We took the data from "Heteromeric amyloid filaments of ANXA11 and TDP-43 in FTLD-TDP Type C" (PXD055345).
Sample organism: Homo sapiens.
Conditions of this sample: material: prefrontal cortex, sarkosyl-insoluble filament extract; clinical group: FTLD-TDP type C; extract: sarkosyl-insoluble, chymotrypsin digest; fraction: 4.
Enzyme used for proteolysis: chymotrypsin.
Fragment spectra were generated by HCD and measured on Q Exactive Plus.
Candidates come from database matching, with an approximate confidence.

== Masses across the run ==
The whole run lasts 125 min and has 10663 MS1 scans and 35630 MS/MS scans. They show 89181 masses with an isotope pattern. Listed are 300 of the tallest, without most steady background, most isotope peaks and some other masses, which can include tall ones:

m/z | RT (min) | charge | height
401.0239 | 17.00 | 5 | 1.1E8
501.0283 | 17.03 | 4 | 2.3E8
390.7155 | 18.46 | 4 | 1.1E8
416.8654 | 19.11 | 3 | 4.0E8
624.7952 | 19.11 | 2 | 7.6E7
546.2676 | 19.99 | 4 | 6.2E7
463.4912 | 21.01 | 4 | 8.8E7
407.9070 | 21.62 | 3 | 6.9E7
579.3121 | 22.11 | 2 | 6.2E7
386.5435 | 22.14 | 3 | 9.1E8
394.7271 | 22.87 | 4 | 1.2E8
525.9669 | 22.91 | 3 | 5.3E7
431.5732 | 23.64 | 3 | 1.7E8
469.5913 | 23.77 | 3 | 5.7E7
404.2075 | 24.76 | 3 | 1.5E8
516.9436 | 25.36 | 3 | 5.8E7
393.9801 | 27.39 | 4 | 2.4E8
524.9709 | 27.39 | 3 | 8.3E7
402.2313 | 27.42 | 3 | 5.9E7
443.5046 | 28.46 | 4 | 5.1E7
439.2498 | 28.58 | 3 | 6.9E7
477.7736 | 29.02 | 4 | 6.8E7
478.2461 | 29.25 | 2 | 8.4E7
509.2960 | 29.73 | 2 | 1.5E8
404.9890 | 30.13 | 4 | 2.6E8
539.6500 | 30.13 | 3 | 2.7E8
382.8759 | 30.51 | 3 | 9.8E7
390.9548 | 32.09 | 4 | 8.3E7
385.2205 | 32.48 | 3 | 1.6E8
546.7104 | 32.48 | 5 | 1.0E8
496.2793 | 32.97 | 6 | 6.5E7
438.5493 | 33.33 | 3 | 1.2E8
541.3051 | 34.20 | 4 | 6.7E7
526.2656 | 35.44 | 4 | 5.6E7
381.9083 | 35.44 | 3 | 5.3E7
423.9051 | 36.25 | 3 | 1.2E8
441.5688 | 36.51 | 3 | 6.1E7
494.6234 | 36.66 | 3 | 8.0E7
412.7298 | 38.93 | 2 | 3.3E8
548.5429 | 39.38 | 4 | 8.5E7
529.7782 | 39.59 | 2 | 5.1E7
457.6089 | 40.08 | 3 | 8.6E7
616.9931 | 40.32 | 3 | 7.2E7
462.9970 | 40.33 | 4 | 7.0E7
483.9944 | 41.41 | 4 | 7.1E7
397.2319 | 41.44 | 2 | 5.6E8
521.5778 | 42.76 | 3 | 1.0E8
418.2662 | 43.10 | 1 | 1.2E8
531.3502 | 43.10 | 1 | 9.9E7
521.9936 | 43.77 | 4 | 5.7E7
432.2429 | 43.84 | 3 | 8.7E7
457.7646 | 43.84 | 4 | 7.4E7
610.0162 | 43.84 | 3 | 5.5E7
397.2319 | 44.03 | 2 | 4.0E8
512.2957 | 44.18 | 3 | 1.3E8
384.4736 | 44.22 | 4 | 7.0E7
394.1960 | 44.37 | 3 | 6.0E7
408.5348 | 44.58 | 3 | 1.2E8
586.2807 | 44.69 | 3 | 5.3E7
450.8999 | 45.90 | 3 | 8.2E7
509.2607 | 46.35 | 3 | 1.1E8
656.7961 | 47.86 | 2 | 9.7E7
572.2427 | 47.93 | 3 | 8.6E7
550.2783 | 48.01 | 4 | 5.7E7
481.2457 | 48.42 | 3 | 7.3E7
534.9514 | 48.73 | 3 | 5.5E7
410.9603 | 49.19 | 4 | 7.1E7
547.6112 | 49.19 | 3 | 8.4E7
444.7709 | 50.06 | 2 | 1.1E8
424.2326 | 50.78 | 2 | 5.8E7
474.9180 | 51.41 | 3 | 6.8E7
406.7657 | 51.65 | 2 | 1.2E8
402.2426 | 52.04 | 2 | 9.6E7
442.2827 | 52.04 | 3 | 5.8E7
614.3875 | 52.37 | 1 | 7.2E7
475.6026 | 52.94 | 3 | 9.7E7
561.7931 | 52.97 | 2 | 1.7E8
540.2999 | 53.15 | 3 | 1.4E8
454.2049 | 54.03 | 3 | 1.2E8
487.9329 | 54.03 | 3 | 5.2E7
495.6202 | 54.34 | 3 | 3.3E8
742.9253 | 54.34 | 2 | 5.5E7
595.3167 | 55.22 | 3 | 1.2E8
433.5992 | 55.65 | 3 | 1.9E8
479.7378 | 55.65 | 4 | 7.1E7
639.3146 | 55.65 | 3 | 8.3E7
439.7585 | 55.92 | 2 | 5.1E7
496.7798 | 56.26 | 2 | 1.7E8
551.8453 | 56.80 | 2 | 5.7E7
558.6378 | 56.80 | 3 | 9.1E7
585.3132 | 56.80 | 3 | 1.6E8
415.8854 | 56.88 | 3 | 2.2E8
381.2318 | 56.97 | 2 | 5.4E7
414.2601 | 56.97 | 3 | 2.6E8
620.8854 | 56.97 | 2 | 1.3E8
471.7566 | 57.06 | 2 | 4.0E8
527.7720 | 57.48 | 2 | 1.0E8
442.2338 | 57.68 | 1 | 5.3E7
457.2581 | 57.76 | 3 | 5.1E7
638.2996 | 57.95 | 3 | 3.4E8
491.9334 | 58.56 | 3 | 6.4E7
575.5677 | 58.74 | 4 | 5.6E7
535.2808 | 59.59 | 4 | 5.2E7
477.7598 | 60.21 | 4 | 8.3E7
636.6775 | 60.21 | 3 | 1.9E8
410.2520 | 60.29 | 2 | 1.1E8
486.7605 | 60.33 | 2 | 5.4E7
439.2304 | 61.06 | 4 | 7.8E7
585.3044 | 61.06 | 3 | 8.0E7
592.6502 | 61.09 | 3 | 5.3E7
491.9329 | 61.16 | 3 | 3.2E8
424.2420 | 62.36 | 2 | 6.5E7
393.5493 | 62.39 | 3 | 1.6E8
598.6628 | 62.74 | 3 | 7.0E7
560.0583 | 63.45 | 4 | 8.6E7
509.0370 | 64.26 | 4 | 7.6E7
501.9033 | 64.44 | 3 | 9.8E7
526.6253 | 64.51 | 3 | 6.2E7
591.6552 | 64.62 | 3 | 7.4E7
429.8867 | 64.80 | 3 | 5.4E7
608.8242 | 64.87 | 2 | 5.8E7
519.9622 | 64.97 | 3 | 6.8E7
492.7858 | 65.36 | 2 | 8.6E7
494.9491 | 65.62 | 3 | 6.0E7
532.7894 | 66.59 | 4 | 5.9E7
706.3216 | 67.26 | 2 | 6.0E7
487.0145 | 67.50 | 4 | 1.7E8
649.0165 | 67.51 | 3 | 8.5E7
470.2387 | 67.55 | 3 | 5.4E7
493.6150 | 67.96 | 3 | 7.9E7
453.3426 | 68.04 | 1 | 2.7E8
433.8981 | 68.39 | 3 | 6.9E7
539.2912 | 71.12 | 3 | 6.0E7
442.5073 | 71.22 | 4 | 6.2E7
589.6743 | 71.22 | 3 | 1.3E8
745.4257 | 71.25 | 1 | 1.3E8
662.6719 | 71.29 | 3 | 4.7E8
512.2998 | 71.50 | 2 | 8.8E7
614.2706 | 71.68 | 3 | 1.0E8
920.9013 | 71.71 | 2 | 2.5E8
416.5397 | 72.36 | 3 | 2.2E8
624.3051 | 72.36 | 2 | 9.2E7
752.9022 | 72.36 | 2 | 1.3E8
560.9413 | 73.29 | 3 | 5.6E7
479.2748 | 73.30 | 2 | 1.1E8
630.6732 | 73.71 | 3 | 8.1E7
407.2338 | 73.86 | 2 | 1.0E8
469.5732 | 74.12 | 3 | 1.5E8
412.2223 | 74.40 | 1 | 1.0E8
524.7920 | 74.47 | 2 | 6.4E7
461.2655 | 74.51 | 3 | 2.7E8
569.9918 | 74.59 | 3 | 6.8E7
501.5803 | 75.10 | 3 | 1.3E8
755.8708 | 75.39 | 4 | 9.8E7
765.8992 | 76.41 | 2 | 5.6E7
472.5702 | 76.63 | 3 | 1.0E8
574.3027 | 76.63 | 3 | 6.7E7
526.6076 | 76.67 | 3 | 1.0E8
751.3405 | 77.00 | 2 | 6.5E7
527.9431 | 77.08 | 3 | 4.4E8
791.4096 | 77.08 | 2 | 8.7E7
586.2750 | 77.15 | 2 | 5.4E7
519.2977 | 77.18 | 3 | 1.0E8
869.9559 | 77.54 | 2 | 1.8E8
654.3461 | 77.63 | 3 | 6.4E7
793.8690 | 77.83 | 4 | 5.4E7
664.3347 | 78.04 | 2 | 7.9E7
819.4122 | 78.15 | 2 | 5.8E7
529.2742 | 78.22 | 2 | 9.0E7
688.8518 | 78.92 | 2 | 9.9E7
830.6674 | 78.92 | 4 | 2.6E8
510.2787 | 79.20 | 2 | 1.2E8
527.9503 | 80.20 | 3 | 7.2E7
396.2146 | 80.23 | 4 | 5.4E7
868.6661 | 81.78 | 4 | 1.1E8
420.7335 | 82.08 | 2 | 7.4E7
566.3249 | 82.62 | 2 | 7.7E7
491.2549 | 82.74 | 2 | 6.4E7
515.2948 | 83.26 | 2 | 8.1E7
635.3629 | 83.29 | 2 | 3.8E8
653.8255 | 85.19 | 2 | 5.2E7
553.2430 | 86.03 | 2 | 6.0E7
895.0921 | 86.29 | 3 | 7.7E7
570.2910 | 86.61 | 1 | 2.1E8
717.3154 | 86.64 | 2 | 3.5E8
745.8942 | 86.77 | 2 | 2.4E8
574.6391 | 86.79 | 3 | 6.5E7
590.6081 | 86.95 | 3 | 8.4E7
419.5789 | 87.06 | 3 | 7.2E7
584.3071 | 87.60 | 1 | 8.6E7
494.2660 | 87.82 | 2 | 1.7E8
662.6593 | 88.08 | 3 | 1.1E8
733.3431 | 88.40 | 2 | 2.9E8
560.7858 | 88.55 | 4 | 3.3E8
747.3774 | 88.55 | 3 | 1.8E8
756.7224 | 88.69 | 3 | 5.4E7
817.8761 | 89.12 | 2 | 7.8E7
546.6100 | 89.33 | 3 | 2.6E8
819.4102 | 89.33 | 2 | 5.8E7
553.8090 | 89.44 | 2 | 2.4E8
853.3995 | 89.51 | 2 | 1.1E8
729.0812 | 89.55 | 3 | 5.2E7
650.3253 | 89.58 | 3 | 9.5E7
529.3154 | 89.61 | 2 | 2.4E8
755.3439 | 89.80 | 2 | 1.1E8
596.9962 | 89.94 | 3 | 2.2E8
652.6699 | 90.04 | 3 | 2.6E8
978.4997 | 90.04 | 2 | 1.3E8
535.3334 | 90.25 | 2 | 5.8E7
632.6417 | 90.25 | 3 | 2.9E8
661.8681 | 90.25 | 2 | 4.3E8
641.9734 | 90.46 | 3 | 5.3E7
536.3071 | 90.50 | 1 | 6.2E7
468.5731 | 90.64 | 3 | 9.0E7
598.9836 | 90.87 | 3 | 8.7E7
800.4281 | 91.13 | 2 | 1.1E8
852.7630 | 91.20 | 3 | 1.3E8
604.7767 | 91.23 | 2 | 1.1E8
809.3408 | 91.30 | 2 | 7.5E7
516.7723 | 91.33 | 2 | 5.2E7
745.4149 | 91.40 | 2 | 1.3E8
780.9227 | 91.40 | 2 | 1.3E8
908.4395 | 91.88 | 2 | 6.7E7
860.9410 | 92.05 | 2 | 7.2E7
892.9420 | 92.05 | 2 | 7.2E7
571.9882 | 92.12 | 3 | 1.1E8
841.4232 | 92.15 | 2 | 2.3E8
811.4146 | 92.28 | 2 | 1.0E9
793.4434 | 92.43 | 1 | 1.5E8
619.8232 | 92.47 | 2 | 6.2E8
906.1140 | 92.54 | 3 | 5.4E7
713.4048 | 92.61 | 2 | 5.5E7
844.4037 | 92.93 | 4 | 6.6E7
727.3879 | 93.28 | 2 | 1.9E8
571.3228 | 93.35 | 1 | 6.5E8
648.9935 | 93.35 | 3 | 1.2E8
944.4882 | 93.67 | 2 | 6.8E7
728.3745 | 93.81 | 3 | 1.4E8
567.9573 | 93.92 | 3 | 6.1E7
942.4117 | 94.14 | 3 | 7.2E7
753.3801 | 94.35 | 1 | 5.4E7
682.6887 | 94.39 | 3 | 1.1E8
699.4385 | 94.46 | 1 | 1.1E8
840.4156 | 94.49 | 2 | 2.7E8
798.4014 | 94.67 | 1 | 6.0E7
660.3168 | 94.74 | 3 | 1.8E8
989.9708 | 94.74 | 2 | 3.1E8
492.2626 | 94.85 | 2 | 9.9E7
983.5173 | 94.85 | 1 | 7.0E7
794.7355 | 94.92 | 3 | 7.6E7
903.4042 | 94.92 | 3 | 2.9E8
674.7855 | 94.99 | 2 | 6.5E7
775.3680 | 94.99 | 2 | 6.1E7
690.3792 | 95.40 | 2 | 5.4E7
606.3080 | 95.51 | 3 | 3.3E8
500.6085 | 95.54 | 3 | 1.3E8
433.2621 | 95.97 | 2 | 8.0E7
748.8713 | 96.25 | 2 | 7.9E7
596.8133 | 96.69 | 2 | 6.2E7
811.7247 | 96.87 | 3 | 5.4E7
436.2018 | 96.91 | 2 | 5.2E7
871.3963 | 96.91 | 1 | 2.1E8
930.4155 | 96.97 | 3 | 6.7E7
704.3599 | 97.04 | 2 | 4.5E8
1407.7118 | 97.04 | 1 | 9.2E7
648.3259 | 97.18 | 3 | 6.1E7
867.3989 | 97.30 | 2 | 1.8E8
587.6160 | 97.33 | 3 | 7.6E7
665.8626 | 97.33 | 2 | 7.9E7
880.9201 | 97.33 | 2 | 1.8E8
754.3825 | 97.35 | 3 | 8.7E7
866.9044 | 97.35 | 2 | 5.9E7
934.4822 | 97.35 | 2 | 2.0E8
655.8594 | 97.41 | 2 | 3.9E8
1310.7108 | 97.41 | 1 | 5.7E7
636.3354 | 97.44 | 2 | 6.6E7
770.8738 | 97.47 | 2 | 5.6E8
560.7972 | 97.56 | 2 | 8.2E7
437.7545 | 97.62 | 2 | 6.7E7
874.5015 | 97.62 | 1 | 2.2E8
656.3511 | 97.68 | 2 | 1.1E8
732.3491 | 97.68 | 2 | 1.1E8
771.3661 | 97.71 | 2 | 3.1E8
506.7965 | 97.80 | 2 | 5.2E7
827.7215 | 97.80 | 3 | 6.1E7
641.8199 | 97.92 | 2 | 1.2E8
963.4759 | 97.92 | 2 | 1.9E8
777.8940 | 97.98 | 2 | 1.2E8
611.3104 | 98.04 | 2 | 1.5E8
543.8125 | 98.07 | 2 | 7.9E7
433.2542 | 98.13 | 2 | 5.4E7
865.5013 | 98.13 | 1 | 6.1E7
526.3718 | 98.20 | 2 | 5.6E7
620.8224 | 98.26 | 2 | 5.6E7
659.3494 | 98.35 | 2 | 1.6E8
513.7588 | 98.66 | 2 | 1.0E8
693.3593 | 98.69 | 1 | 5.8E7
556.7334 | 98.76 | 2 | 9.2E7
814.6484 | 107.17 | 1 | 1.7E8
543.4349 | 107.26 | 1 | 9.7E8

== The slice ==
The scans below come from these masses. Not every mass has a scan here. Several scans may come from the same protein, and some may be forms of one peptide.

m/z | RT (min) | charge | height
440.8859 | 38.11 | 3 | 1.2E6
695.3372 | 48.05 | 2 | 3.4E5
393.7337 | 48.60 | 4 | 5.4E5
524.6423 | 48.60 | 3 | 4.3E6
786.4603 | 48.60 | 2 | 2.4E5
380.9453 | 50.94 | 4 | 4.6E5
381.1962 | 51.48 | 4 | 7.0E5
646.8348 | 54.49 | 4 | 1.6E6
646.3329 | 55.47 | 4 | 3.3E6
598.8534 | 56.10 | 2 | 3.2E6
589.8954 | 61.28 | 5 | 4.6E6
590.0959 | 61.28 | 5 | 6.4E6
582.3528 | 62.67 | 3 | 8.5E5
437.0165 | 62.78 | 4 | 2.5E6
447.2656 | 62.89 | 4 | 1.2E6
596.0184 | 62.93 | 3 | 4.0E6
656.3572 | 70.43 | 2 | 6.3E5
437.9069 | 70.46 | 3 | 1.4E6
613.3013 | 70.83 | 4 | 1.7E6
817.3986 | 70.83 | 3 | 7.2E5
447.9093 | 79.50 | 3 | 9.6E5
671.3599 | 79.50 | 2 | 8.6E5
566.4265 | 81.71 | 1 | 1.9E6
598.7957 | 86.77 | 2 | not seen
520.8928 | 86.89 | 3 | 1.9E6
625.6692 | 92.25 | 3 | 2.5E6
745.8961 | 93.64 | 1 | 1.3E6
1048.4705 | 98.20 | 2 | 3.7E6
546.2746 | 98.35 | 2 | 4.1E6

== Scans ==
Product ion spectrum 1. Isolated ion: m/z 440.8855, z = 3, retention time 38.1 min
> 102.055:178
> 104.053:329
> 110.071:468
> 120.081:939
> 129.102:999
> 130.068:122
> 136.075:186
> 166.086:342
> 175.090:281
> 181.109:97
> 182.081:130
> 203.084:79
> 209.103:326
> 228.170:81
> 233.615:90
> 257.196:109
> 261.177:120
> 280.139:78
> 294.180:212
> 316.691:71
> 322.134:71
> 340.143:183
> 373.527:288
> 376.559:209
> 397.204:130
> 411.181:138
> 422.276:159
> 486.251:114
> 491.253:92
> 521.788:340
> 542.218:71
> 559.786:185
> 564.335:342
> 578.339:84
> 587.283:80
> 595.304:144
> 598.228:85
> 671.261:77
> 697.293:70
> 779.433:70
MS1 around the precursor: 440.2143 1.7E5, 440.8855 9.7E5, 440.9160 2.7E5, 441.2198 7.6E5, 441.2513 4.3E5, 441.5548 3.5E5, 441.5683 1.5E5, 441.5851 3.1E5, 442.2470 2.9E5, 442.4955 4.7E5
Assignments: 166.086 (y_1 +F), 294.180 (y_2 +K), 422.276 (y_3 +K), 261.177 (y_4^2 +V), 779.433 (y_6 +EE), 491.253 (y_8^2 +AM), 559.786 (y_9^2 +H), 373.527 (y_9^3), 595.304 (y_10^2 +A), 397.204 (y_10^3), 203.084 (b_2 +MA), 340.143 (b_3 +H), 411.181 (b_4 +A), 542.218 (b_5 +M), 671.261 (b_6 +E), 316.691 (y_5-H2O^2), 322.134 (b_3-H2O), 175.090 (a_2), 181.109 (internal AH-CO), 209.103 (internal AH), 228.170 (internal VK), 257.196 (internal KK), 280.139 (internal AHA), 486.251 (internal EEVK), 102.055 (E immonium), 104.053 (M immonium), 110.071 (H immonium), 120.081 (F immonium)
Sequences that fit: {"MAHAMEEVKKF": 0.99}
From: KH domain-containing, RNA-binding, signal transduction-associated protein 1 (KHDRBS1, Q07666)

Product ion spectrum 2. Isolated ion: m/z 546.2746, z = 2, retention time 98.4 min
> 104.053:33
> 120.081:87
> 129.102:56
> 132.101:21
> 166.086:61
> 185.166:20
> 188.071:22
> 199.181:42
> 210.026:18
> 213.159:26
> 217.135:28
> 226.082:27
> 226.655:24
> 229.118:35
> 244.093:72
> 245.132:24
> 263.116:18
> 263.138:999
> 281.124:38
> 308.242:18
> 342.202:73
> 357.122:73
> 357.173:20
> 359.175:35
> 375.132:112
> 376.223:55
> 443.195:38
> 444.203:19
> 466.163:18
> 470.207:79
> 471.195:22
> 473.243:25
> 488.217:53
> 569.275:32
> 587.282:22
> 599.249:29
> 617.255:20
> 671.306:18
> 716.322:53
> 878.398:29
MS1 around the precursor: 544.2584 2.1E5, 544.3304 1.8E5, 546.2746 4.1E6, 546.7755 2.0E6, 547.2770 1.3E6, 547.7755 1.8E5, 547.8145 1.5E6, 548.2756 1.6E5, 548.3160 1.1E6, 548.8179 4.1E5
Assignments: 166.086 (y_1 +F), 263.138 (y_2 +P), 376.223 (y_3 +L), 244.093 (b_2 +EN), 375.132 (b_3 +M), 488.217 (b_4 +L), 587.282 (b_5 +V), 716.322 (b_6 +E), 226.082 (b_2-H2O), 357.122 (b_3-H2O), 470.207 (b_4-H2O), 471.195 (b_4-NH3), 569.275 (b_5-H2O), 185.166 (internal LV-CO), 213.159 (internal LV), 217.135 (internal ML-CO), 229.118 (internal VE), 245.132 (internal ML), 342.202 (internal LVE), 359.175 (internal NML), 473.243 (internal MLVE), 104.053 (M immonium), 120.081 (F immonium)
Sequences that fit: {"ENMLVELPF": 0.99}
From: Ubiquitin-protein ligase E3C (UBE3C, Q15386)

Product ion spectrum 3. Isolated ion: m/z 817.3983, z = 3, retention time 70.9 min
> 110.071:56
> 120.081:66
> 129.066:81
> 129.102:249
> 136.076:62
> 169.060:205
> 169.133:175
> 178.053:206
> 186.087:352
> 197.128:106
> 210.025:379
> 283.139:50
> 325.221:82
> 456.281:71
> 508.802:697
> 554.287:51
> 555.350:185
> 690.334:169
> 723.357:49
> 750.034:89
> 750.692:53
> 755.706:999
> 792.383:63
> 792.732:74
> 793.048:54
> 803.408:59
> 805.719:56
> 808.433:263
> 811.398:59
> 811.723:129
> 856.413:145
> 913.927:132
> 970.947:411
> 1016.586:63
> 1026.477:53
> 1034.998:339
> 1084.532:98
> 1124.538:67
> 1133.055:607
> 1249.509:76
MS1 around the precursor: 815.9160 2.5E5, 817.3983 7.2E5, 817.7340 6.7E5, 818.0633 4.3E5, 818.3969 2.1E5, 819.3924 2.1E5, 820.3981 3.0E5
Assignments: 508.802 (y_8^2), 792.383 (y_12^2), 856.413 (y_13^2 +Q), 913.927 (y_14^2 +D), 970.947 (y_15^2 +N), 1034.998 (y_16^2 +K), 1084.532 (y_17^2 +V), 723.357 (y_17^3), 1133.055 (y_18^2 +P), 755.706 (y_18^3), 186.087 (b_2 +GQ), 283.139 (b_3 +P), 1026.477 (y_16-NH3^2), 1124.538 (y_18-NH3^2), 169.060 (b_2-NH3), 811.398 (precursor-H2O^3), 811.723 (precursor-NH3^3), 169.133 (internal PV-CO), 197.128 (internal PV), 325.221 (internal PVK), 136.076 (Y immonium)
Sequences that fit: {"GQPVKNDQC(cam)YEDIRVSRVTW": 0.90}
From: Coronin-1B (CORO1B, Q9BR76)

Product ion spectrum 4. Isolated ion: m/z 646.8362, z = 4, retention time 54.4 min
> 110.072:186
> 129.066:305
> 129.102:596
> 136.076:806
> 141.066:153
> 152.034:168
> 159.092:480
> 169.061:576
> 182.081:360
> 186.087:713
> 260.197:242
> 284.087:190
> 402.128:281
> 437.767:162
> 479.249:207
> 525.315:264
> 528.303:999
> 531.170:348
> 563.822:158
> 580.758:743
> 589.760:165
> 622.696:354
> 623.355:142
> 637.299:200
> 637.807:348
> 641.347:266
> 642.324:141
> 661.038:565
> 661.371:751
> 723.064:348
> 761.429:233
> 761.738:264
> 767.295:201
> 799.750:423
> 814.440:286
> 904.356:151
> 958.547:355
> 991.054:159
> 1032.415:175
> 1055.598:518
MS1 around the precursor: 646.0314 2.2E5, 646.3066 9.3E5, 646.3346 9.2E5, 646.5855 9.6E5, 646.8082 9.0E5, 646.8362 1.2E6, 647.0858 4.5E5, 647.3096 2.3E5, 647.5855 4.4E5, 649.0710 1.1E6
Assignments: 182.081 (y_1 +Y), 958.547 (y_9), 1055.598 (y_10 +P), 528.303 (y_10^2), 563.822 (y_11^2 +A), 622.696 (y_18^3), 991.054 (y_19^2 +N(deam)), 661.038 (y_19^3), 723.064 (y_20^3 +W), 799.750 (y_22^3 +DD), 186.087 (b_2 +GQ), 169.061 (b_2-NH3), 284.087 (b_3-NH3), 129.066 (internal GA), 136.076 (Y immonium), 159.092 (W immonium), 661.371 (y_19^3+i)
Sequences that fit: {"GQDDWN(deam)GTRPSLKAPPARPVKGAY at M+2": 0.85, "another sequence or form": 0.15}
From: KH domain-containing, RNA-binding, signal transduction-associated protein 1 (KHDRBS1, Q07666)

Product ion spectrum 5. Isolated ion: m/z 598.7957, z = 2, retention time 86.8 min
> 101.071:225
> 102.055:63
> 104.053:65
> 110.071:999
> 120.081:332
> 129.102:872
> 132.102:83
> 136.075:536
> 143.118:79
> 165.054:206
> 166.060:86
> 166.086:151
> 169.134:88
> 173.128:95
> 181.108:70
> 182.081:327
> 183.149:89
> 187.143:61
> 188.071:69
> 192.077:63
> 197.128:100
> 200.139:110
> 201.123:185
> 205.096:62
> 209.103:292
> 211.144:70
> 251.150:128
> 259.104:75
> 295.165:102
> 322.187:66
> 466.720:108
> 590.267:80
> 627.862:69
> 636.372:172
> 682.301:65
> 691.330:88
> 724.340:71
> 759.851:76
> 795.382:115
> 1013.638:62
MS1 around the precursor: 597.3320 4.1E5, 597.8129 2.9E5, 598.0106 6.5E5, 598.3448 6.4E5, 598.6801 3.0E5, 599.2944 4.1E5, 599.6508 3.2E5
Assignments: 166.086 (y_1 +F), 209.103 (b_2 +AH), 322.187 (b_3 +L), 682.301 (b_6 +NMD), 795.382 (b_7 +L), 466.720 (b_8^2 +H), 181.108 (a_2), 104.053 (M immonium), 110.071 (H immonium), 120.081 (F immonium)
Sequences that fit: {"AHLNMDLHVF": 0.95}
From: KH domain-containing, RNA-binding, signal transduction-associated protein 1 (KHDRBS1, Q07666)

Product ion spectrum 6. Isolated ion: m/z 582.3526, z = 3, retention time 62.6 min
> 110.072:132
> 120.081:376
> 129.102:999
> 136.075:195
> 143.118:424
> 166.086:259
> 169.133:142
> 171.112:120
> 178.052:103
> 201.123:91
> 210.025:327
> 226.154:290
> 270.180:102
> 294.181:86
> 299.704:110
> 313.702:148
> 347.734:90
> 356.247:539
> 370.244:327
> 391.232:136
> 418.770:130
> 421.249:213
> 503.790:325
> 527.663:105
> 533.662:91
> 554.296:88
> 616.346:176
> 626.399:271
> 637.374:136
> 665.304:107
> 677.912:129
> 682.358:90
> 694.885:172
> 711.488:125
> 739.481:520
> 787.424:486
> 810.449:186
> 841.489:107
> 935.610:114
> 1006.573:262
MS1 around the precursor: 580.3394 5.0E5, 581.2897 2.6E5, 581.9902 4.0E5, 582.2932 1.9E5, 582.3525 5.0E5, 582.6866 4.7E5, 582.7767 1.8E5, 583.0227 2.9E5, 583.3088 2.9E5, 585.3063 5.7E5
Assignments: 166.086 (y_1 +F), 294.181 (y_2 +K), 391.232 (y_3 +P), 554.296 (y_4 +Y), 682.358 (y_5 +Q), 810.449 (y_6 +K), 1006.573 (y_8 +PV), 503.790 (y_8^2), 626.399 (b_5), 313.702 (b_5^2), 739.481 (b_6 +I), 370.244 (b_6^2), 418.770 (b_7^2 +P), 935.610 (b_8 +V), 677.912 (b_11^2 +KQY), 711.488 (a_6), 226.154 (internal PK), 616.346 (internal PVKQY), 120.081 (F immonium), 136.075 (Y immonium)
Sequences that fit: {"KERVLIPVKQYPKF": 0.99}
From: KH domain-containing, RNA-binding, signal transduction-associated protein 1 (KHDRBS1, Q07666)

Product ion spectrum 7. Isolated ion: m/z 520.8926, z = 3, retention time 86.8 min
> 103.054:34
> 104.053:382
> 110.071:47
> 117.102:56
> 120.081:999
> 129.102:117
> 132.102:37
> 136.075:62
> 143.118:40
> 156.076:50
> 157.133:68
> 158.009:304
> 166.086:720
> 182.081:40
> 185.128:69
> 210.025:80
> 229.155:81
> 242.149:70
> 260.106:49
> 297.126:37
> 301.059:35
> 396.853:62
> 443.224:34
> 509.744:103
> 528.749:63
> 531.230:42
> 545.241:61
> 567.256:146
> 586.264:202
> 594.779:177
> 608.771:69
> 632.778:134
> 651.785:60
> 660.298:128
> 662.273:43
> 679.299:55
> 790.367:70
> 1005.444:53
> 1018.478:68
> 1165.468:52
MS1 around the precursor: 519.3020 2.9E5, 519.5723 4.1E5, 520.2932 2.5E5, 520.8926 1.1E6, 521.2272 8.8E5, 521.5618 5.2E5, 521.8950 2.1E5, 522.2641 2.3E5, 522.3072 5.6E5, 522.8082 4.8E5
Assignments: 166.086 (y_1 +F), 297.126 (y_2 +M), 260.106 (b_2 +VC(cam)), 531.230 (b_4 +DR), 662.273 (b_5 +M), 790.367 (b_6 +K), 1018.478 (b_8 +ID), 509.744 (b_8^2), 567.256 (b_9^2 +D), 632.778 (b_10^2 +M), 443.224 (b_7-H2O^2), 104.053 (M immonium), 120.081 (F immonium)
Sequences that fit: {"VC(cam)DRMKIDDMMF": 0.99}
From: Cytochrome b-c1 complex subunit 1, mitochondrial (UQCRC1, P31930)

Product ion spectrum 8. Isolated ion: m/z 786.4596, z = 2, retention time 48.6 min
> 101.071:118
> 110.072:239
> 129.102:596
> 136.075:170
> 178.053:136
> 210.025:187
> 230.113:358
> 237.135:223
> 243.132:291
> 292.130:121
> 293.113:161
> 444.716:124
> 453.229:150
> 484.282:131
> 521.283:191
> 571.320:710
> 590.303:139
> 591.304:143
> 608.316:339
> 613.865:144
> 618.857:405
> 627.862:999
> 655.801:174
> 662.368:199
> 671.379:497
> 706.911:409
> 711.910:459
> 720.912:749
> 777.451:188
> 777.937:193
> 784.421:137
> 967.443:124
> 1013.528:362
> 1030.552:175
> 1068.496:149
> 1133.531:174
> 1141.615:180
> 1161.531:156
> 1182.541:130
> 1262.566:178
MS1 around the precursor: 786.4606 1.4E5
Assignments: 1013.528 (b_9), 571.320 (b_10^2 +K), 627.862 (b_11^2 +I), 671.379 (b_12^2 +S), 720.912 (b_13^2 +V), 618.857 (b_11-H2O^2), 662.368 (b_12-H2O^2), 711.910 (b_13-H2O^2), 777.451 (precursor-H2O^2), 777.937 (precursor-NH3^2), 230.113 (internal TGA), 101.071 (Q immonium)
Sequences that fit: {"KRLQEETGAKISVL": 0.90}
From: KH domain-containing, RNA-binding, signal transduction-associated protein 1 (KHDRBS1, Q07666)

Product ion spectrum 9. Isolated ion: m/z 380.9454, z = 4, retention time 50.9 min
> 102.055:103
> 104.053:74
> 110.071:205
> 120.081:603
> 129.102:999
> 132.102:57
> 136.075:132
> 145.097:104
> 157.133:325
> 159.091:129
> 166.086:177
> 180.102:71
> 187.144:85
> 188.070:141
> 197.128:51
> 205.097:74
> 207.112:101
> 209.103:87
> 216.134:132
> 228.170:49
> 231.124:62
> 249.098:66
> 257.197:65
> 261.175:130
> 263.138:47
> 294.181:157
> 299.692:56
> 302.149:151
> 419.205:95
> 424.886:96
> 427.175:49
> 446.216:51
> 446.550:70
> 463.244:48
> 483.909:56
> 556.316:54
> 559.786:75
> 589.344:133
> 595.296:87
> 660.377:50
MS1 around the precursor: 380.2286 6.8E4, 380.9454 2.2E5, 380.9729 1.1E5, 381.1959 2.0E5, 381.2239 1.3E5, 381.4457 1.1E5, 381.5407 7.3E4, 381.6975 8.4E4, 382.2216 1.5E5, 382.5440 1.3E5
Against scan 1, this peptide measures about 200.12 Da heavier. Recurring here: that scan's y_1, y_2, y_4^2, y_9^2 and y_10^2.
Assignments: 166.086 (y_1 +F), 294.181 (y_2 +K), 261.175 (y_4^2 +VK), 559.786 (y_9^2), 595.296 (y_10^2 +A), 446.216 (y_11^3 +M(ox)), 483.909 (y_12^3 +L), 157.133 (a_2), 427.175 (internal M(ox)AHA), 102.055 (E immonium), 104.053 (M immonium), 110.071 (H immonium), 120.081 (F immonium), 446.550 (y_11^3+i)
Sequences that fit: {"ALM(ox)AHAMEEVKKF": 0.75, "ALMAHAM(ox)EEVKKF": 0.20}
The doubt is over which residue is modified.
From: KH domain-containing, RNA-binding, signal transduction-associated protein 1 (KHDRBS1, Q07666)

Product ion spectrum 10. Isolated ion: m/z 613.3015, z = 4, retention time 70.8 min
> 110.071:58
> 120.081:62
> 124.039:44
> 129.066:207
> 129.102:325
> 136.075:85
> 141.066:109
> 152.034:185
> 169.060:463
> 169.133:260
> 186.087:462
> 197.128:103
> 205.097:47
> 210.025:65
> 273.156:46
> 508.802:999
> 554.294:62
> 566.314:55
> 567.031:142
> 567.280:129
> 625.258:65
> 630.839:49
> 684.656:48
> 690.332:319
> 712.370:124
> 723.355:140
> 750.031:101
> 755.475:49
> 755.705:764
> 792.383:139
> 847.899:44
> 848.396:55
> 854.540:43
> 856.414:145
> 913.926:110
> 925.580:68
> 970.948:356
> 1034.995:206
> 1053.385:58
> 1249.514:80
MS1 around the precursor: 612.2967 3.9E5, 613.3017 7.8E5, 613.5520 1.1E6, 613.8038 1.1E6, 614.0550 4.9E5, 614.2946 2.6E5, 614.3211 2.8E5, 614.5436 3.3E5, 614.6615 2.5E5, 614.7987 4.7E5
The same neutral mass as scan 3, in a different charge state and at about the same time. The peaks in common include scan 3's y_8^2, y_12^2, y_13^2, y_14^2, y_15^2, y_16^2, y_17^3 and y_18^3.
Assignments: 205.097 (y_1 +W), 508.802 (y_8^2), 566.314 (y_9^2 +D), 630.839 (y_10^2 +E), 712.370 (y_11^2 +Y), 792.383 (y_12^2 +C(cam)), 856.414 (y_13^2 +Q), 913.926 (y_14^2 +D), 970.948 (y_15^2 +N), 1034.995 (y_16^2 +K), 690.332 (y_16^3), 723.355 (y_17^3 +V), 755.705 (y_18^3 +P), 567.031 (y_18^4), 186.087 (b_2 +GQ), 847.899 (y_13-NH3^2), 169.060 (b_2-NH3), 169.133 (internal PV-CO), 197.128 (internal PV), 554.294 (internal PVKND), 136.075 (Y immonium), 567.280 (y_18^4+i), 848.396 (y_13-NH3^2+i)
Sequences that fit: {"GQPVKNDQC(cam)YEDIRVSRVTW": 0.99}
From: Coronin-1B (CORO1B, Q9BR76)

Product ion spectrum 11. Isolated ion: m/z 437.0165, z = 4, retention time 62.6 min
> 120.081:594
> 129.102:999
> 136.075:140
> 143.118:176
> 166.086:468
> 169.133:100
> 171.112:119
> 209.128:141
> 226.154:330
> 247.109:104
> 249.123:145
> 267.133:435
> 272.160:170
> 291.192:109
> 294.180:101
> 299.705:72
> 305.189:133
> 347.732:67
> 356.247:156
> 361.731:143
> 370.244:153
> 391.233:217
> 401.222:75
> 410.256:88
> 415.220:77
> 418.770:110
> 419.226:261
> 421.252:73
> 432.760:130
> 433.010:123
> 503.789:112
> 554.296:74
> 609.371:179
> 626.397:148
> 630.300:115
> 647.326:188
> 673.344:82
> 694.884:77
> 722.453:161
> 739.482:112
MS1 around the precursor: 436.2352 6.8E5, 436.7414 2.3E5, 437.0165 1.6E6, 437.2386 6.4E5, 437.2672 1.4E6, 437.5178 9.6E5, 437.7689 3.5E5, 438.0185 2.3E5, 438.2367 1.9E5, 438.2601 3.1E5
Same neutral mass as scan 6, at another charge and at about the same time. Recurring here: scan 6's b_6, b_6^2, b_7^2, y_1, y_2, y_3, y_4 and y_8^2.
Assignments: 166.086 (y_1 +F), 294.180 (y_2 +K), 391.233 (y_3 +P), 554.296 (y_4 +Y), 503.789 (y_8^2), 626.397 (b_5), 739.482 (b_6 +I), 370.244 (b_6^2), 418.770 (b_7^2 +P), 609.371 (b_5-NH3), 305.189 (b_5-NH3^2), 722.453 (b_6-NH3), 361.731 (b_6-NH3^2), 410.256 (b_7-NH3^2), 432.760 (precursor-NH3^4), 226.154 (internal PK), 120.081 (F immonium), 136.075 (Y immonium), 433.010 (precursor-NH3^4+i)
Sequences that fit: {"KERVLIPVKQYPKF": 0.99}
From: KH domain-containing, RNA-binding, signal transduction-associated protein 1 (KHDRBS1, Q07666)

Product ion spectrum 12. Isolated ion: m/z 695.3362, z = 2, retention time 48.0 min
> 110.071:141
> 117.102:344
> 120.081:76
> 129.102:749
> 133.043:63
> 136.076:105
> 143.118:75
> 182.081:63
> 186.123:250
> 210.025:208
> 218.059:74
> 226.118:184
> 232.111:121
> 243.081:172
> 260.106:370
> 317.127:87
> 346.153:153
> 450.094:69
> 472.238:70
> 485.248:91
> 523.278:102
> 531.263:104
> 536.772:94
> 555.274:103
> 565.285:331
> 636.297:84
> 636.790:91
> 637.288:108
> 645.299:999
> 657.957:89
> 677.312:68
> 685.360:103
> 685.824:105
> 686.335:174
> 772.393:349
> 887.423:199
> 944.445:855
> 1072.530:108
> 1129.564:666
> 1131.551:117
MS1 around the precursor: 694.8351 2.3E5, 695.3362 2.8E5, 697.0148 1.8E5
Assignments: 485.248 (y_3 +RYF), 685.360 (y_5 +SI), 772.393 (y_6 +S), 887.423 (y_7 +D), 944.445 (y_8 +G), 1072.530 (y_9 +K), 536.772 (y_9^2), 1129.564 (y_10 +G), 565.285 (y_10^2), 645.299 (y_11^2 +C(cam)), 260.106 (b_2 +VC(cam)), 317.127 (b_3 +G), 636.297 (y_11-H2O^2), 636.790 (y_11-NH3^2), 232.111 (a_2), 685.824 (precursor-H2O^2), 186.123 (internal GK), 218.059 (internal C(cam)G), 346.153 (internal C(cam)GK), 120.081 (F immonium), 133.043 (C(cam) immonium), 136.076 (Y immonium), 637.288 (y_11-NH3^2+i)
Sequences that fit: {"VC(cam)GKGDSSIRYF at M+1": 0.99}
From: Coronin-1B (CORO1B, Q9BR76)

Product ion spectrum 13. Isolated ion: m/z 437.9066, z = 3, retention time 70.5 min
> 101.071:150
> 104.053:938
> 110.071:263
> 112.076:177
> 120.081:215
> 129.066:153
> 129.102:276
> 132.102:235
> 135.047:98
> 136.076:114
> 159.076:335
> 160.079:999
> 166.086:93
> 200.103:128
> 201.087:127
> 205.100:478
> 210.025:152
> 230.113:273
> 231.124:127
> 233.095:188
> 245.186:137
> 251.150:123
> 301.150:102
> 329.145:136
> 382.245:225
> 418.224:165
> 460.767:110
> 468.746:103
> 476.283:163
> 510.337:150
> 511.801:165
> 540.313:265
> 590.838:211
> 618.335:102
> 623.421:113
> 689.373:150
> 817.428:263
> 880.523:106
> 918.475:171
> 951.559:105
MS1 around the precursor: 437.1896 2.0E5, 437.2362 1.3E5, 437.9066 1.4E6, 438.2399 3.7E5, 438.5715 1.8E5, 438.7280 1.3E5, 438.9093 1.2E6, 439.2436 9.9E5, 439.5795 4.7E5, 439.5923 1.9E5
Assignments: 132.102 (y_1 +L), 245.186 (y_2 +I), 382.245 (y_3 +H), 510.337 (y_4 +K), 623.421 (y_5 +I), 880.523 (y_7 +EQ), 951.559 (y_8 +A), 476.283 (y_8^2), 511.801 (y_9^2 +A), 540.313 (y_10^2 +G), 590.838 (y_11^2 +T), 233.095 (b_2 +MT), 205.100 (a_2), 129.066 (internal GA), 159.076 (internal TG), 200.103 (internal GAA), 201.087 (internal AE), 230.113 (internal TGA), 251.150 (internal HI), 301.150 (internal TGAA), 329.145 (internal AEQ), 101.071 (Q immonium), 104.053 (M immonium), 110.071 (H immonium)
Sequences that fit: {"MTGAAEQIKHIL": 0.99}
From: Translationally-controlled tumor protein (TPT1, P13693) (or a close relative)

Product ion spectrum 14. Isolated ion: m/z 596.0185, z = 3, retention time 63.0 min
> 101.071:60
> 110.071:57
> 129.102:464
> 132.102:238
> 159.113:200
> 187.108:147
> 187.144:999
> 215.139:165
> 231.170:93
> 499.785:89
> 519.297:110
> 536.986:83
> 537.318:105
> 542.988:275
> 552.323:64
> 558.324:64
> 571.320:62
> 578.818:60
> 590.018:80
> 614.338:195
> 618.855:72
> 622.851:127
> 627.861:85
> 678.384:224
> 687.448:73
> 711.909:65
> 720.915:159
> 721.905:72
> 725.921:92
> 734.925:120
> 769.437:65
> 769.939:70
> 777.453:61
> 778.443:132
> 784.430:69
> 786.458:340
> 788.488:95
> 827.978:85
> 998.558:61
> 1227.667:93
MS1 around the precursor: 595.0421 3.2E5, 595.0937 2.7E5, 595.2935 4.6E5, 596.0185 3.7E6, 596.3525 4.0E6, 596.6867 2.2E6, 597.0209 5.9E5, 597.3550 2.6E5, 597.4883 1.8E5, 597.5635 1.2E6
Compared with scan 8, the neutral mass is about 214.13 Da heavier. Moved by the same mass, divided by the ion's charge: scan 8's b_9 to 1227.667 (b_11 here), b_10^2 to 678.384 (b_12^2 here), b_11^2 to 734.925 (b_13^2 here), b_12^2 to 778.443 (b_14^2 here), b_13^2 to 827.978 (b_15^2 here).
Assignments: 132.102 (y_1 +L), 231.170 (y_2 +V), 788.488 (y_8), 786.458 (y_14^2), 215.139 (b_2 +TI), 998.558 (b_8), 499.785 (b_8^2), 578.818 (b_10^2 +TG), 1227.667 (b_11 +A), 614.338 (b_11^2), 678.384 (b_12^2 +K), 734.925 (b_13^2 +I), 778.443 (b_14^2 +S), 827.978 (b_15^2 +V), 777.453 (y_14-H2O^2), 725.921 (b_13-H2O^2), 769.437 (b_14-H2O^2), 187.144 (a_2), 590.018 (precursor-H2O^3), 159.113 (internal SV-CO), 187.108 (internal SV), 101.071 (Q immonium), 769.939 (b_14-H2O^2+i)
Sequences that fit: {"TIKRLQEETGAKISVL": 0.99}
From: KH domain-containing, RNA-binding, signal transduction-associated protein 1 (KHDRBS1, Q07666)

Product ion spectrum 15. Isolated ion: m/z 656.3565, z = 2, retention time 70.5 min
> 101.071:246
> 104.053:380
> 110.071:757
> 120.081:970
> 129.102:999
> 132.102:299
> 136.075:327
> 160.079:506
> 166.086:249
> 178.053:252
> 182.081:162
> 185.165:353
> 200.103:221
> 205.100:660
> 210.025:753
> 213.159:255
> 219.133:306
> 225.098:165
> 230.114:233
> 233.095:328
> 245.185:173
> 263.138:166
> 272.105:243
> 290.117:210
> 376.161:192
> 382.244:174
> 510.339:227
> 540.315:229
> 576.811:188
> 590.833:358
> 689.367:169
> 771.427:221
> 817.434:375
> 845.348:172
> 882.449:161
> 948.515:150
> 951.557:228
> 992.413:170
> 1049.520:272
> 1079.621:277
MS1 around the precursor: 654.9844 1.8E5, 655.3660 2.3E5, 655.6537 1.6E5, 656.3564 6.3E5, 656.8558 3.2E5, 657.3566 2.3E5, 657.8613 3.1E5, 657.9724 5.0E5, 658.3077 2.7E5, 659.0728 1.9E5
The same neutral mass as scan 13, in a different charge state and at about the same time. Recurring here: that scan's b_2, y_1, y_2, y_3, y_4, y_8, y_10^2 and y_11^2.
Assignments: 132.102 (y_1 +L), 245.185 (y_2 +I), 382.244 (y_3 +H), 510.339 (y_4 +K), 951.557 (y_8), 1079.621 (y_10 +GA), 540.315 (y_10^2), 590.833 (y_11^2 +T), 233.095 (b_2 +MT), 290.117 (b_3 +G), 272.105 (b_3-H2O), 1049.520 (b_10-H2O), 205.100 (a_2), 200.103 (internal GAA), 230.114 (internal TGA), 101.071 (Q immonium), 104.053 (M immonium), 110.071 (H immonium)
Sequences that fit: {"MTGAAEQIKHIL": 0.99}
From: Translationally-controlled tumor protein (TPT1, P13693) (or a close relative)

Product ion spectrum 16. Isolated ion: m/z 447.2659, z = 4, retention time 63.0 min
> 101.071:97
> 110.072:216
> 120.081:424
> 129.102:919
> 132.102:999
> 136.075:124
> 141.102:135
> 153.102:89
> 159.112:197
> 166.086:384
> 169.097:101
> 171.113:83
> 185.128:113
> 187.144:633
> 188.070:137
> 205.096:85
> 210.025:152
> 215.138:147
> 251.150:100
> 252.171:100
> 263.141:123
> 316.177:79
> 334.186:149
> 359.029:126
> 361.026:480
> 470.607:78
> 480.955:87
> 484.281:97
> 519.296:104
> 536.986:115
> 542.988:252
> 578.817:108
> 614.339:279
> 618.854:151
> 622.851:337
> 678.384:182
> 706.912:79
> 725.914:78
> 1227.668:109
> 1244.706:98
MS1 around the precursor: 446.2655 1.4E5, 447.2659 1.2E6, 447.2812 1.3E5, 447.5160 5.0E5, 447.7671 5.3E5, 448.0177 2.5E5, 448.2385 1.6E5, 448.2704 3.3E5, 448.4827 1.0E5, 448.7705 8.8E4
Same neutral mass as scan 14, in a different charge state and at about the same time. The peaks in common include scan 14's b_2, b_10^2, b_11, b_11^2, b_12^2 and y_1.
Assignments: 132.102 (y_1 +L), 215.138 (b_2 +TI), 578.817 (b_10^2), 1227.668 (b_11 +A), 614.339 (b_11^2), 678.384 (b_12^2 +K), 519.296 (b_14^3 +IS), 725.914 (b_13-H2O^2), 187.144 (a_2), 101.071 (Q immonium)
Sequences that fit: {"TIKRLQEETGAKISVL": 0.90}
From: KH domain-containing, RNA-binding, signal transduction-associated protein 1 (KHDRBS1, Q07666)

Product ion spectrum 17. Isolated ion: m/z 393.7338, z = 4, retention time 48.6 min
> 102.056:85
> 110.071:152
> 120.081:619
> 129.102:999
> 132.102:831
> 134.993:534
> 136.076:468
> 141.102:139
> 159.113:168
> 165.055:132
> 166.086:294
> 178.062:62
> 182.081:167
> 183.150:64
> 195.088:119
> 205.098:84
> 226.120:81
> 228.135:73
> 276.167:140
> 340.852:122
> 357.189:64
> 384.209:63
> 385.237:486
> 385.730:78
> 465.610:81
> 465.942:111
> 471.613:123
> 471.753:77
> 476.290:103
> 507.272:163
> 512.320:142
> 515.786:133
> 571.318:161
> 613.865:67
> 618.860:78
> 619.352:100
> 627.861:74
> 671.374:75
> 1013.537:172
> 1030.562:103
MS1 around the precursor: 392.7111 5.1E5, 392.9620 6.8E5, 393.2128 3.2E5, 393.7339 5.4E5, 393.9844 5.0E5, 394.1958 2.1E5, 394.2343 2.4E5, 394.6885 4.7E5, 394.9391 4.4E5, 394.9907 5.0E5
Same neutral mass as scan 8, in a different charge state and at about the same time. The peaks in common include that scan's b_9, b_10^2, b_11^2 and b_12^2.
Assignments: 132.102 (y_1 +L), 471.753 (b_8^2), 1013.537 (b_9 +A), 507.272 (b_9^2), 571.318 (b_10^2 +K), 627.861 (b_11^2 +I), 671.374 (b_12^2 +S), 384.209 (b_6-NH3^2), 618.860 (b_11-H2O^2), 619.352 (b_11-NH3^2), 102.056 (E immonium)
Sequences that fit: {"KRLQEETGAKISVL": 0.90}
From: KH domain-containing, RNA-binding, signal transduction-associated protein 1 (KHDRBS1, Q07666)

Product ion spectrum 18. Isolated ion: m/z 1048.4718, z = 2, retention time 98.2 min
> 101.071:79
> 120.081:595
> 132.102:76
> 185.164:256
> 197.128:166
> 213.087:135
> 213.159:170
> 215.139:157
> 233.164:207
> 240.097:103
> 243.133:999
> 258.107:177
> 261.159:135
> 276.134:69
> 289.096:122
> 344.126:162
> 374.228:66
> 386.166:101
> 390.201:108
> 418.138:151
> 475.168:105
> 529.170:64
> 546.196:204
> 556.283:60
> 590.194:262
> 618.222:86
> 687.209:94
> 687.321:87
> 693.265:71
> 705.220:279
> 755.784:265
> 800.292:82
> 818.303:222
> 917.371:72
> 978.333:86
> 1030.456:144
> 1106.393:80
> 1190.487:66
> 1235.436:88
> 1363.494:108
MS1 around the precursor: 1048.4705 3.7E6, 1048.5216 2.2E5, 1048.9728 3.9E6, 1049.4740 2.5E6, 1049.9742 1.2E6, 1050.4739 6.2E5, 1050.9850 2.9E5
Assignments: 132.102 (y_1 +L), 374.228 (y_3 +LE), 213.159 (b_2 +LV), 556.283 (b_5 +PDM), 687.321 (b_6 +M), 917.371 (b_8 +DD), 1030.456 (b_9 +I), 1190.487 (b_10 +C(cam)), 243.133 (y_2-H2O), 185.164 (a_2), 344.126 (internal PDM), 386.166 (internal QEQ), 390.201 (internal FLE), 418.138 (internal C(cam)QE), 475.168 (internal PDMM), 546.196 (internal C(cam)QEQ), 590.194 (internal PDMMD), 705.220 (internal PDMMDD), 101.071 (Q immonium), 120.081 (F immonium)
Sequences that fit: {"LVPDMMDDIC(cam)QEQFLEL": 0.99}
From: KH domain-containing, RNA-binding, signal transduction-associated protein 1 (KHDRBS1, Q07666)

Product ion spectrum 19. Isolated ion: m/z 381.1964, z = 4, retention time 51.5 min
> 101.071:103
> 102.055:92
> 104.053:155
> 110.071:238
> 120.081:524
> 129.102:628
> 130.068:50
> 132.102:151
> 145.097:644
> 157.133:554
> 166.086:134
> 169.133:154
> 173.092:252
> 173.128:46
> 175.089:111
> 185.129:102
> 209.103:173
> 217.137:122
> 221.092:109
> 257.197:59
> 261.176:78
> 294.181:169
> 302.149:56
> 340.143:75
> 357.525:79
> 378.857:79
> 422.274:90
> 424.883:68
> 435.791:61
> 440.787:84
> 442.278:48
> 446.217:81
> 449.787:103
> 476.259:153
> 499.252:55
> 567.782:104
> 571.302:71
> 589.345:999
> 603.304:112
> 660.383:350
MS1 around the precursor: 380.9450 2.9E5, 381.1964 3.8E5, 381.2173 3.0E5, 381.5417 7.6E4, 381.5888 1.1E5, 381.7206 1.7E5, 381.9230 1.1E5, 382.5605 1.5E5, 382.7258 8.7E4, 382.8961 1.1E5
Assignments: 166.086 (y_1 +F), 294.181 (y_2 +K), 422.274 (y_3 +K), 261.176 (y_4^2 +V), 499.252 (y_8^2), 567.782 (y_9^2 +H), 378.857 (y_9^3), 603.304 (y_10^2 +A), 446.217 (y_11^3 +M), 185.129 (b_2 +AL), 571.302 (y_10-CH4SO^2), 157.133 (a_2), 340.143 (internal MAH), 102.055 (E immonium), 104.053 (M immonium), 110.071 (H immonium), 120.081 (F immonium)
Sequences that fit: {"ALMAHAM(ox)EEVKKF at M+1": 0.95}
From: KH domain-containing, RNA-binding, signal transduction-associated protein 1 (KHDRBS1, Q07666)

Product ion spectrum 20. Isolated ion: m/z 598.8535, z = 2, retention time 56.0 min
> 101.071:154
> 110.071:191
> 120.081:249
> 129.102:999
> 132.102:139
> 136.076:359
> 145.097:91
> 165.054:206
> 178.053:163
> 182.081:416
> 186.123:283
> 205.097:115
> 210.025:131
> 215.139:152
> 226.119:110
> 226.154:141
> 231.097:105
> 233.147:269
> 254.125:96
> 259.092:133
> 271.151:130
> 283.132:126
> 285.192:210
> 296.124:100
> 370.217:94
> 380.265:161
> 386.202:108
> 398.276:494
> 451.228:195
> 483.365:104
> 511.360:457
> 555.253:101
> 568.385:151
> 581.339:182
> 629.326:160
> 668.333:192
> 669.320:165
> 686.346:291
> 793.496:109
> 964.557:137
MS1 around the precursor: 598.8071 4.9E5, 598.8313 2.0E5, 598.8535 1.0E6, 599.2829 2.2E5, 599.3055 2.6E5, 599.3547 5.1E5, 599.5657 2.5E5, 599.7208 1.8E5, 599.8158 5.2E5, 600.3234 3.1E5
Assignments: 132.102 (y_1 +I), 233.147 (y_2 +T), 629.326 (y_6), 686.346 (y_7 +G), 285.192 (b_3 +VGK), 398.276 (b_4 +I), 511.360 (b_5 +L), 568.385 (b_6 +G), 793.496 (b_8 +PQ), 964.557 (b_10 +GN), 215.139 (y_2-H2O), 386.202 (y_4-H2O), 668.333 (y_7-H2O), 669.320 (y_7-NH3), 380.265 (b_4-H2O), 129.102 (a_2), 483.365 (a_5), 186.123 (internal GK), 226.119 (internal PQ), 101.071 (Q immonium)
Sequences that fit: {"VGKILGPQGNTI": 0.99}
From: KH domain-containing, RNA-binding, signal transduction-associated protein 1 (KHDRBS1, Q07666)

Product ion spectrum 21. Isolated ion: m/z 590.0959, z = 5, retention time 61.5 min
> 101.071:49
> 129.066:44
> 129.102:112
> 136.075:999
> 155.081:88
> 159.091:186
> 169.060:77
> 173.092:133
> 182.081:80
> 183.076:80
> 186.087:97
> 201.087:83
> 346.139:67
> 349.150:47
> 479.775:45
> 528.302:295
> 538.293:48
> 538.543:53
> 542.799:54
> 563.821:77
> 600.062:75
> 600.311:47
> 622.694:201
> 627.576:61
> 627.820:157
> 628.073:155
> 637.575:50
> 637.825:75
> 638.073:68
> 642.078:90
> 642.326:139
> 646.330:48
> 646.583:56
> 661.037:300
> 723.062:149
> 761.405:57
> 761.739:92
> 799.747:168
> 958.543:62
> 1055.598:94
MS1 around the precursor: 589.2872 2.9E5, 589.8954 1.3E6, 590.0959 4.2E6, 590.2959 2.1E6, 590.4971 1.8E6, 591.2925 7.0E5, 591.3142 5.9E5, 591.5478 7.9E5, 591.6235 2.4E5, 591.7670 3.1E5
Assignments: 182.081 (y_1 +Y), 958.543 (y_9), 479.775 (y_9^2), 1055.598 (y_10 +P), 528.302 (y_10^2), 563.821 (y_11^2 +A), 622.694 (y_18^3), 661.037 (y_19^3 +N(deam)), 723.062 (y_20^3 +W), 761.405 (y_21^3 +D), 799.747 (y_22^3 +D), 201.087 (b_2 +EA), 183.076 (b_2-H2O), 346.139 (b_3-H2O), 173.092 (a_2), 129.066 (internal GA), 186.087 (internal GQ), 349.150 (internal YGQ), 101.071 (Q immonium), 136.075 (Y immonium), 159.091 (W immonium), 761.739 (y_21^3+i)
Sequences that fit: {"EAYGQDDWN(deam)GTRPSLKAPPARPVKGAY at M+1": 0.85, "another sequence or form": 0.15}
From: KH domain-containing, RNA-binding, signal transduction-associated protein 1 (KHDRBS1, Q07666)

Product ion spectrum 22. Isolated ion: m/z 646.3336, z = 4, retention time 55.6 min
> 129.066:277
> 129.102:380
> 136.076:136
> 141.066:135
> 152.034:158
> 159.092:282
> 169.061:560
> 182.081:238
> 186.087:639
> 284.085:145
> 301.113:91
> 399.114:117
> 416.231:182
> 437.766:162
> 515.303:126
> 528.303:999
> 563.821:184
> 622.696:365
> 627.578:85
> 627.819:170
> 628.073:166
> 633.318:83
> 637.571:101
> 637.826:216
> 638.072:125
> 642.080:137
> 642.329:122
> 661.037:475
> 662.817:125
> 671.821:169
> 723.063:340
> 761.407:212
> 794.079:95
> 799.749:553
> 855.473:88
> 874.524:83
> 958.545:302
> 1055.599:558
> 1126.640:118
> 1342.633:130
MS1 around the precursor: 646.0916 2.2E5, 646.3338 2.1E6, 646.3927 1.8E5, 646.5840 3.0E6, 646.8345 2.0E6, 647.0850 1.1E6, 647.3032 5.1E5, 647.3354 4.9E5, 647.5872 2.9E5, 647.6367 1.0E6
Assignments: 182.081 (y_1 +Y), 958.545 (y_9), 1055.599 (y_10 +P), 528.303 (y_10^2), 1126.640 (y_11 +A), 563.821 (y_11^2), 622.696 (y_18^3), 661.037 (y_19^3 +N(deam)), 723.063 (y_20^3 +W), 761.407 (y_21^3 +D), 799.749 (y_22^3 +D), 186.087 (b_2 +GQ), 301.113 (b_3 +D), 169.061 (b_2-NH3), 284.085 (b_3-NH3), 399.114 (b_4-NH3), 642.080 (precursor-NH3^4), 129.066 (internal GA), 136.076 (Y immonium), 159.092 (W immonium), 642.329 (precursor-NH3^4+i)
Sequences that fit: {"GQDDWN(deam)GTRPSLKAPPARPVKGAY": 0.75, "another sequence or form": 0.25}
From: KH domain-containing, RNA-binding, signal transduction-associated protein 1 (KHDRBS1, Q07666), if the peptide is right

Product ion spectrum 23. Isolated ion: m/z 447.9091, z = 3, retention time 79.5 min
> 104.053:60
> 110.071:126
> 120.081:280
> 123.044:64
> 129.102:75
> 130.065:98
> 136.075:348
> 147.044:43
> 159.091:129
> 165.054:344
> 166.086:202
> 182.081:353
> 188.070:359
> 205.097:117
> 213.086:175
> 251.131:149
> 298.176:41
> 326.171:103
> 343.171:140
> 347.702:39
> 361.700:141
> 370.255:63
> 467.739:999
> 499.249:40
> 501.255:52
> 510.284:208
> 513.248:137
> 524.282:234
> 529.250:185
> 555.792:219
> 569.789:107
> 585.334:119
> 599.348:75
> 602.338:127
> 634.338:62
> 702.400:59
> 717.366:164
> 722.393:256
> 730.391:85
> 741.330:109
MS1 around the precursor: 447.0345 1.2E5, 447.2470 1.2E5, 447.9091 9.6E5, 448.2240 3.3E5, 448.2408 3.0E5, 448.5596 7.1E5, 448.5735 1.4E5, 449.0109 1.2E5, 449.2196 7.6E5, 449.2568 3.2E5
Assignments: 182.081 (y_1 +Y), 585.334 (b_5), 722.393 (b_6 +H), 361.700 (b_6^2), 467.739 (b_8^2 +PD), 524.282 (b_9^2 +L), 326.171 (internal PDL), 110.071 (H immonium), 136.075 (Y immonium)
Sequences that fit: {"RLDSLHPDLIY": 0.99}
From: Coronin-1B (CORO1B, Q9BR76)

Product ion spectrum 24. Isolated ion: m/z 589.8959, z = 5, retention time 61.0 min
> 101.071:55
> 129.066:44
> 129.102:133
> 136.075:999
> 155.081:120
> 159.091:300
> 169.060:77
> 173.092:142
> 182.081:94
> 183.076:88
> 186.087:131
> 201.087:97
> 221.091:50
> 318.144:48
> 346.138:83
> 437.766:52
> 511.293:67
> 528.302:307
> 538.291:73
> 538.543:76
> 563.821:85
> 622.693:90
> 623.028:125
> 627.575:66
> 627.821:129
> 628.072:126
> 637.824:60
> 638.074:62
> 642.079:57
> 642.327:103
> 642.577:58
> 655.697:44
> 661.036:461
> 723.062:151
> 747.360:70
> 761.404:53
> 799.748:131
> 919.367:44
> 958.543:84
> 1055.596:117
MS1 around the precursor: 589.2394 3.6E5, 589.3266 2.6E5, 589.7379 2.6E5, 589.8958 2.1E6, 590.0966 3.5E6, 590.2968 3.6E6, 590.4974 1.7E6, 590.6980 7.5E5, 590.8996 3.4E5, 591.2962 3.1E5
Assignments: 182.081 (y_1 +Y), 958.543 (y_9), 1055.596 (y_10 +P), 528.302 (y_10^2), 563.821 (y_11^2 +A), 622.693 (y_18^3), 661.036 (y_19^3 +N(deam)), 723.062 (y_20^3 +W), 761.404 (y_21^3 +D), 799.748 (y_22^3 +D), 201.087 (b_2 +EA), 183.076 (b_2-H2O), 346.138 (b_3-H2O), 173.092 (a_2), 129.066 (internal GA), 186.087 (internal GQ), 221.091 (internal YG), 101.071 (Q immonium), 136.075 (Y immonium), 159.091 (W immonium), 623.028 (y_18^3+i)
Sequences that fit: {"EAYGQDDWN(deam)GTRPSLKAPPARPVKGAY": 0.70, "another sequence or form": 0.30}
From: KH domain-containing, RNA-binding, signal transduction-associated protein 1 (KHDRBS1, Q07666), if the peptide is right

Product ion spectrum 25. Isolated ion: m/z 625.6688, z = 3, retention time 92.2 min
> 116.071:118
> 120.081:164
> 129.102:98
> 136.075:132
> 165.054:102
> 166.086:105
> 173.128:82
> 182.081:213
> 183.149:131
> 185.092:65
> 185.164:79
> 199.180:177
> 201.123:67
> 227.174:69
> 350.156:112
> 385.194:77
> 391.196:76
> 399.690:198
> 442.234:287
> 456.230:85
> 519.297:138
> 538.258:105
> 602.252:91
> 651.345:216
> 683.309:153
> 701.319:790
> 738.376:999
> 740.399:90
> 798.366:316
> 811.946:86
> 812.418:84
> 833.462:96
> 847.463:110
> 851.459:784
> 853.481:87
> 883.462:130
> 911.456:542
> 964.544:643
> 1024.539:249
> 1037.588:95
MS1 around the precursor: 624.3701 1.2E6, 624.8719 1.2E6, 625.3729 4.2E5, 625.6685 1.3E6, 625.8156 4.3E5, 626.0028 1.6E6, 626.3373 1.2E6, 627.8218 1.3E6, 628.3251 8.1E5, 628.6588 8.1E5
Assignments: 182.081 (y_1 +Y), 538.258 (y_4 +REA), 651.345 (y_5 +L), 738.376 (y_6 +S), 851.459 (y_7 +I), 964.544 (y_8 +L), 701.319 (b_7), 798.366 (b_8 +P), 399.690 (b_8^2), 911.456 (b_9 +I), 456.230 (b_9^2), 1024.539 (b_10 +L), 811.946 (b_15^2), 847.463 (b_16^2 +A), 683.309 (b_7-H2O), 883.462 (a_9), 173.128 (internal IS-CO), 199.180 (internal IL-CO), 201.123 (internal IS), 227.174 (internal IL), 136.075 (Y immonium)
Sequences that fit: {"VSGRDADPILISLREAY": 0.99}
From: Coronin-1B (CORO1B, Q9BR76)

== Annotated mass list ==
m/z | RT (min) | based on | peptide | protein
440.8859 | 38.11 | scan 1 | MAHAMEEVKKF | KHDRBS1
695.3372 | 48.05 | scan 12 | VC(cam)GKGDSSIRYF at M+1 | CORO1B
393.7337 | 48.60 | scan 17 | KRLQEETGAKISVL | KHDRBS1
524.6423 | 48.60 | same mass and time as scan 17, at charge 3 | KRLQEETGAKISVL | KHDRBS1
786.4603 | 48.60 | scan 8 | KRLQEETGAKISVL | KHDRBS1
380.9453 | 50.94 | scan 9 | ALM(ox)AHAMEEVKKF (site uncertain) | KHDRBS1
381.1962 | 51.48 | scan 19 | ALMAHAM(ox)EEVKKF at M+1 | KHDRBS1
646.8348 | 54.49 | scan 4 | GQDDWN(deam)GTRPSLKAPPARPVKGAY at M+2 | KHDRBS1
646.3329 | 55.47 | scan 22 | GQDDWN(deam)GTRPSLKAPPARPVKGAY (uncertain) | KHDRBS1, if the peptide is right
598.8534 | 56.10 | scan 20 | VGKILGPQGNTI | KHDRBS1
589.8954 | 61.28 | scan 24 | EAYGQDDWN(deam)GTRPSLKAPPARPVKGAY (uncertain) | KHDRBS1, if the peptide is right
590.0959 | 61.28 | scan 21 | EAYGQDDWN(deam)GTRPSLKAPPARPVKGAY at M+1 | KHDRBS1
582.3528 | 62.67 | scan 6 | KERVLIPVKQYPKF | KHDRBS1
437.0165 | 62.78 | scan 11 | KERVLIPVKQYPKF | KHDRBS1
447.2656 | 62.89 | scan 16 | TIKRLQEETGAKISVL | KHDRBS1
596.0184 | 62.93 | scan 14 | TIKRLQEETGAKISVL | KHDRBS1
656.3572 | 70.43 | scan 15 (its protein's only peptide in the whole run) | MTGAAEQIKHIL | TPT1 (or a close relative) (rests on one peptide)
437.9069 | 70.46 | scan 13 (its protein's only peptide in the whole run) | MTGAAEQIKHIL | TPT1 (or a close relative) (rests on one peptide)
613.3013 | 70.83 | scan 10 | GQPVKNDQC(cam)YEDIRVSRVTW | CORO1B
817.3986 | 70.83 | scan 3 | GQPVKNDQC(cam)YEDIRVSRVTW | CORO1B
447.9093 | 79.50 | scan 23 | RLDSLHPDLIY | CORO1B
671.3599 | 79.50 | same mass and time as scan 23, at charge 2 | RLDSLHPDLIY | CORO1B
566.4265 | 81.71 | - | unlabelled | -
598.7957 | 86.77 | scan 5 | AHLNMDLHVF | KHDRBS1
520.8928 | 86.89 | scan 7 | VC(cam)DRMKIDDMMF | UQCRC1
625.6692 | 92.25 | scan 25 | VSGRDADPILISLREAY | CORO1B
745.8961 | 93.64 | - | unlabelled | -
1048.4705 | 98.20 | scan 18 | LVPDMMDDIC(cam)QEQFLEL | KHDRBS1
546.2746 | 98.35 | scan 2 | ENMLVELPF | UBE3C

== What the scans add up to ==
- Scans 1, 4, 5, 6, 8, 9, 11, 14, 16, 17, 18, 19, 20 and 21: 10 peptides of KH domain-containing, RNA-binding, signal transduction-associated protein 1 (KHDRBS1, Q07666). These scans cover residues 157-170, 173-198, 221-230, 242-271 and 409-435 of its 443 residues. Scans 22 and 24 may belong here too.
- Scans 3, 10, 12, 23 and 25: 4 peptides of Coronin-1B (CORO1B, Q9BR76). These scans cover residues 17-36, 170-180, 284-295 and 380-396 of its 489 residues.